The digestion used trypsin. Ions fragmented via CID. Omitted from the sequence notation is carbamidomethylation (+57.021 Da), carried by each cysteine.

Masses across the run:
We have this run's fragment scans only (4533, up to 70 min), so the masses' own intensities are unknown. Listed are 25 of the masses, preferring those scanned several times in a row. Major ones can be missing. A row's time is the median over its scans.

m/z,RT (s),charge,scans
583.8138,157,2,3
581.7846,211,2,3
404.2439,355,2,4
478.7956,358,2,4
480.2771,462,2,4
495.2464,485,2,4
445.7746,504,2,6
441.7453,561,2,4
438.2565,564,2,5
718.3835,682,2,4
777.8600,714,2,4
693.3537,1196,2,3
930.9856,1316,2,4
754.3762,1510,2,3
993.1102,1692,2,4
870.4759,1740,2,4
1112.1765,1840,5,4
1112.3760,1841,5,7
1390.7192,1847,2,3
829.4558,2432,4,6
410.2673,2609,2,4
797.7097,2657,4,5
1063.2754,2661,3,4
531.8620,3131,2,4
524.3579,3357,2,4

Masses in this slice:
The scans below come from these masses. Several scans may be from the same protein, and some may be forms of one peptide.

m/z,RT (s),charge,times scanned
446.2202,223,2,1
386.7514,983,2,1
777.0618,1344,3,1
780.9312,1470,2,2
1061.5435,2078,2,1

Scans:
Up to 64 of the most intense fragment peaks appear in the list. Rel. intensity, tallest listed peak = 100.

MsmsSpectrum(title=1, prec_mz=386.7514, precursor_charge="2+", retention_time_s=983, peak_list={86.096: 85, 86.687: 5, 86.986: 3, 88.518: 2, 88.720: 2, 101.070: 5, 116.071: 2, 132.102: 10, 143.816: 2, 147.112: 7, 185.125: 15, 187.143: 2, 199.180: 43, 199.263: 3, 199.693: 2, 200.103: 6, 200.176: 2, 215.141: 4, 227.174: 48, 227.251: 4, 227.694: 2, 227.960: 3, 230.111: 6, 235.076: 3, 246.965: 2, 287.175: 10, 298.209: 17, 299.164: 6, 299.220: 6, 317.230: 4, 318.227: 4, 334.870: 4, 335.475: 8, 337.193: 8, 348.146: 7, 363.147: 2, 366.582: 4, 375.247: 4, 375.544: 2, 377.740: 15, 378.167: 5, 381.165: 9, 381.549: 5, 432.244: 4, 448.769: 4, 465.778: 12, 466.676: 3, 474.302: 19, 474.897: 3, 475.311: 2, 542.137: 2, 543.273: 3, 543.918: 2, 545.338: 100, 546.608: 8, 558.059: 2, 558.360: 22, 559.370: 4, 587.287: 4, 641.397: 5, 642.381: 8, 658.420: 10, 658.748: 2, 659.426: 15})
Marked peaks: nothing assigned
Call: unassigned

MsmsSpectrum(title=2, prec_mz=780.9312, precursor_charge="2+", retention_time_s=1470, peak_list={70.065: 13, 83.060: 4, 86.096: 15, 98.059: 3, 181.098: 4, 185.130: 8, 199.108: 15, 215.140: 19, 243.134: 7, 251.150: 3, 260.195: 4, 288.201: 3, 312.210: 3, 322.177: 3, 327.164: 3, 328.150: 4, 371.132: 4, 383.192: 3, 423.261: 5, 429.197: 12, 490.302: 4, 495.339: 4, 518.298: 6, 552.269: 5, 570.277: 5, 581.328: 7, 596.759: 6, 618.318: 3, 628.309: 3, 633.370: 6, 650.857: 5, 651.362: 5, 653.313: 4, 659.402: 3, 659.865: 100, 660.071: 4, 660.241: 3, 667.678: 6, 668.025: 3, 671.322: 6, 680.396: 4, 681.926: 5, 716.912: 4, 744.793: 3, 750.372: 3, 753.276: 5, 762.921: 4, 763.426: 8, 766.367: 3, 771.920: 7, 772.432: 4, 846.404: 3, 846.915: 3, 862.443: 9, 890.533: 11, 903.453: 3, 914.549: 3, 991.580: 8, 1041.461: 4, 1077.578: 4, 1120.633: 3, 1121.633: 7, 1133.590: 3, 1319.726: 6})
Marked peaks: 70.065 imm(P); 86.096 imm(L/I); 181.098 internal PT-H2O; 199.108 internal PT; 215.140 a2; 243.134 b2; 260.195 y2; 322.177 b3-H2O; 328.150 internal PTE; 423.261 y3; 429.197 internal PTET; 552.269 b5-H2O; 570.277 b5; 581.328 y5; 650.857 y12-H2O(2+); 651.362 y12-H2O(2+) 13C; 653.313 b6-H2O; 659.865 y12(2+); 671.322 b6; 680.396 y6; 750.372 b7-H2O; 771.920 precursor-H2O(2+); 890.533 y8; 991.580 y9; 1120.633 y10
Call: ELPTETPLVSAYLK
Reliability: confident, 99%

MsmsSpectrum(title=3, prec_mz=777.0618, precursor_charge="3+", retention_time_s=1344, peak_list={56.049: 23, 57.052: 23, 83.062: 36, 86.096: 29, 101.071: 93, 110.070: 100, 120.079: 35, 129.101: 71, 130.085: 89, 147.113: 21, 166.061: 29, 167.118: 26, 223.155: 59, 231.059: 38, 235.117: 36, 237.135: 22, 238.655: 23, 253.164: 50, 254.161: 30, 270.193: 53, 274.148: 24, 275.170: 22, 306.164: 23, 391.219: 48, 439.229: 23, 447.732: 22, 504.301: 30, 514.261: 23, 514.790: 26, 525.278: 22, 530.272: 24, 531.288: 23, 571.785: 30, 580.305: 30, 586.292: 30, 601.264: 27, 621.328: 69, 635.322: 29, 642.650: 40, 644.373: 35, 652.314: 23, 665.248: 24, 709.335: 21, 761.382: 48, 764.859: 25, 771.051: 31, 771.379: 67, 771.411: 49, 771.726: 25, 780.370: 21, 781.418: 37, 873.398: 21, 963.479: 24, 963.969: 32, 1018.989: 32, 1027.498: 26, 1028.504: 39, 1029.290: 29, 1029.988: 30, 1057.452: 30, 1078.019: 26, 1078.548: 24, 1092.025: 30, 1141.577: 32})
Marked peaks: 86.096 imm(L/I); 101.071 imm(Q); 110.070 imm(H); 120.079 imm(F); 129.101 y1-H2O; 130.085 y1-NH3; 147.113 y1; 253.164 b2-NH3; 270.193 b2; 275.170 y2; 391.219 y7(2+); 504.301 b4; 514.261 y5-NH3; 530.272 y9(2+); 531.288 y5; 635.322 b10(2+); 644.373 y6; 709.335 y12(2+); 771.051 precursor-NH3(3+); 771.379 precursor-NH3(3+) 13C; 781.418 y7; 963.479 b15(2+); 1018.989 b17-NH3(2+); 1027.498 b17(2+); 1029.988 y17(2+); 1141.577 b9
Call: IRPHIFFDDQMFHIQGAQK selected as M+1
Reliability: probable, 90%

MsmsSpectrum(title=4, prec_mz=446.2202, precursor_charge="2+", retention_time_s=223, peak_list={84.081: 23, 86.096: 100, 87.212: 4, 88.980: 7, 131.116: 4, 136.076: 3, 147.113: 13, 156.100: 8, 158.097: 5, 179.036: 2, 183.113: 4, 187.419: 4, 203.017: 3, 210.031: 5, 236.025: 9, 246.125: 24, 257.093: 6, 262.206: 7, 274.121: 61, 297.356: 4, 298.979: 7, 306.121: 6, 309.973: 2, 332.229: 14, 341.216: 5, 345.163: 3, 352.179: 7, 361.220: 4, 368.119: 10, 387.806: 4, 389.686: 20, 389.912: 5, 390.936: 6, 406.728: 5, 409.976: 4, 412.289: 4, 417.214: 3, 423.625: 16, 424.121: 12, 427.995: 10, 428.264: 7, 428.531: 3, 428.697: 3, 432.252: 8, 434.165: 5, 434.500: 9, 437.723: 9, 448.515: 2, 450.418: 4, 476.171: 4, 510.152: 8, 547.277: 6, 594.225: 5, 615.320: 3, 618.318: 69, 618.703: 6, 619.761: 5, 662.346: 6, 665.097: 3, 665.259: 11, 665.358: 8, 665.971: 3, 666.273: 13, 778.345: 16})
Marked peaks: 86.096 imm(L/I); 246.125 a2; 274.121 b2; 345.163 b3; 361.220 y3; 389.686 y7(2+); 432.252 y4; 547.277 y5; 618.318 y6; 778.345 y7
Call: LCADASVR
Reliability: probable, 95%

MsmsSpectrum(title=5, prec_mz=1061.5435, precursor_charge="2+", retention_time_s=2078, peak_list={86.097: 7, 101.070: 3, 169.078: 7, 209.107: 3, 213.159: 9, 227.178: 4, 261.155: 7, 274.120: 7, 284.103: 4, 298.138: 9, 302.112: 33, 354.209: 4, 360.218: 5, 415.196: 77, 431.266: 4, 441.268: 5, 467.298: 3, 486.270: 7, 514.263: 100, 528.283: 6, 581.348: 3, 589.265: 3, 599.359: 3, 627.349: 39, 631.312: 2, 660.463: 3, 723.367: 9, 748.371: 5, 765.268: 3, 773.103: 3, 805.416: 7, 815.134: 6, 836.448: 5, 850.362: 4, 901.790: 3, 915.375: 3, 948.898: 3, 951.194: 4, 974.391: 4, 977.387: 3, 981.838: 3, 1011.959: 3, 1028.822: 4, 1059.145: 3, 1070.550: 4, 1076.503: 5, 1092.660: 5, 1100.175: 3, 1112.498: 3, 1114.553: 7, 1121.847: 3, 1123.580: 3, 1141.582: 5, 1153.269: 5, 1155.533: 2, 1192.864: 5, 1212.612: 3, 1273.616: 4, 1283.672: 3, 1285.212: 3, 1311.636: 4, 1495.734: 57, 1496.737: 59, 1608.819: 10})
Marked peaks: 86.097 imm(L/I); 213.159 internal LV; 261.155 y2; 274.120 a2; 284.103 b2-H2O; 302.112 b2; 360.218 y3; 415.196 b3; 431.266 y4; 486.270 a4; 514.263 b4; 627.349 b5; 723.367 y6; 748.371 y14(2+); 836.448 y7; 1070.550 y9; 1123.580 b11; 1141.582 y10; 1212.612 y11; 1283.672 y12; 1495.734 y14; 1496.737 y14 13C; 1608.819 y15
Call: DWLVIPDAAAAYIYEAVNK
Reliability: confident, 99%

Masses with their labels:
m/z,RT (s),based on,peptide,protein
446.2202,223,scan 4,LCADASVR,-
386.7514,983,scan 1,no label,-
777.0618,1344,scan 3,IRPHIFFDDQMFHIQGAQK selected as M+1,NT5C1B
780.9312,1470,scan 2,ELPTETPLVSAYLK,-
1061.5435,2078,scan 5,DWLVIPDAAAAYIYEAVNK,-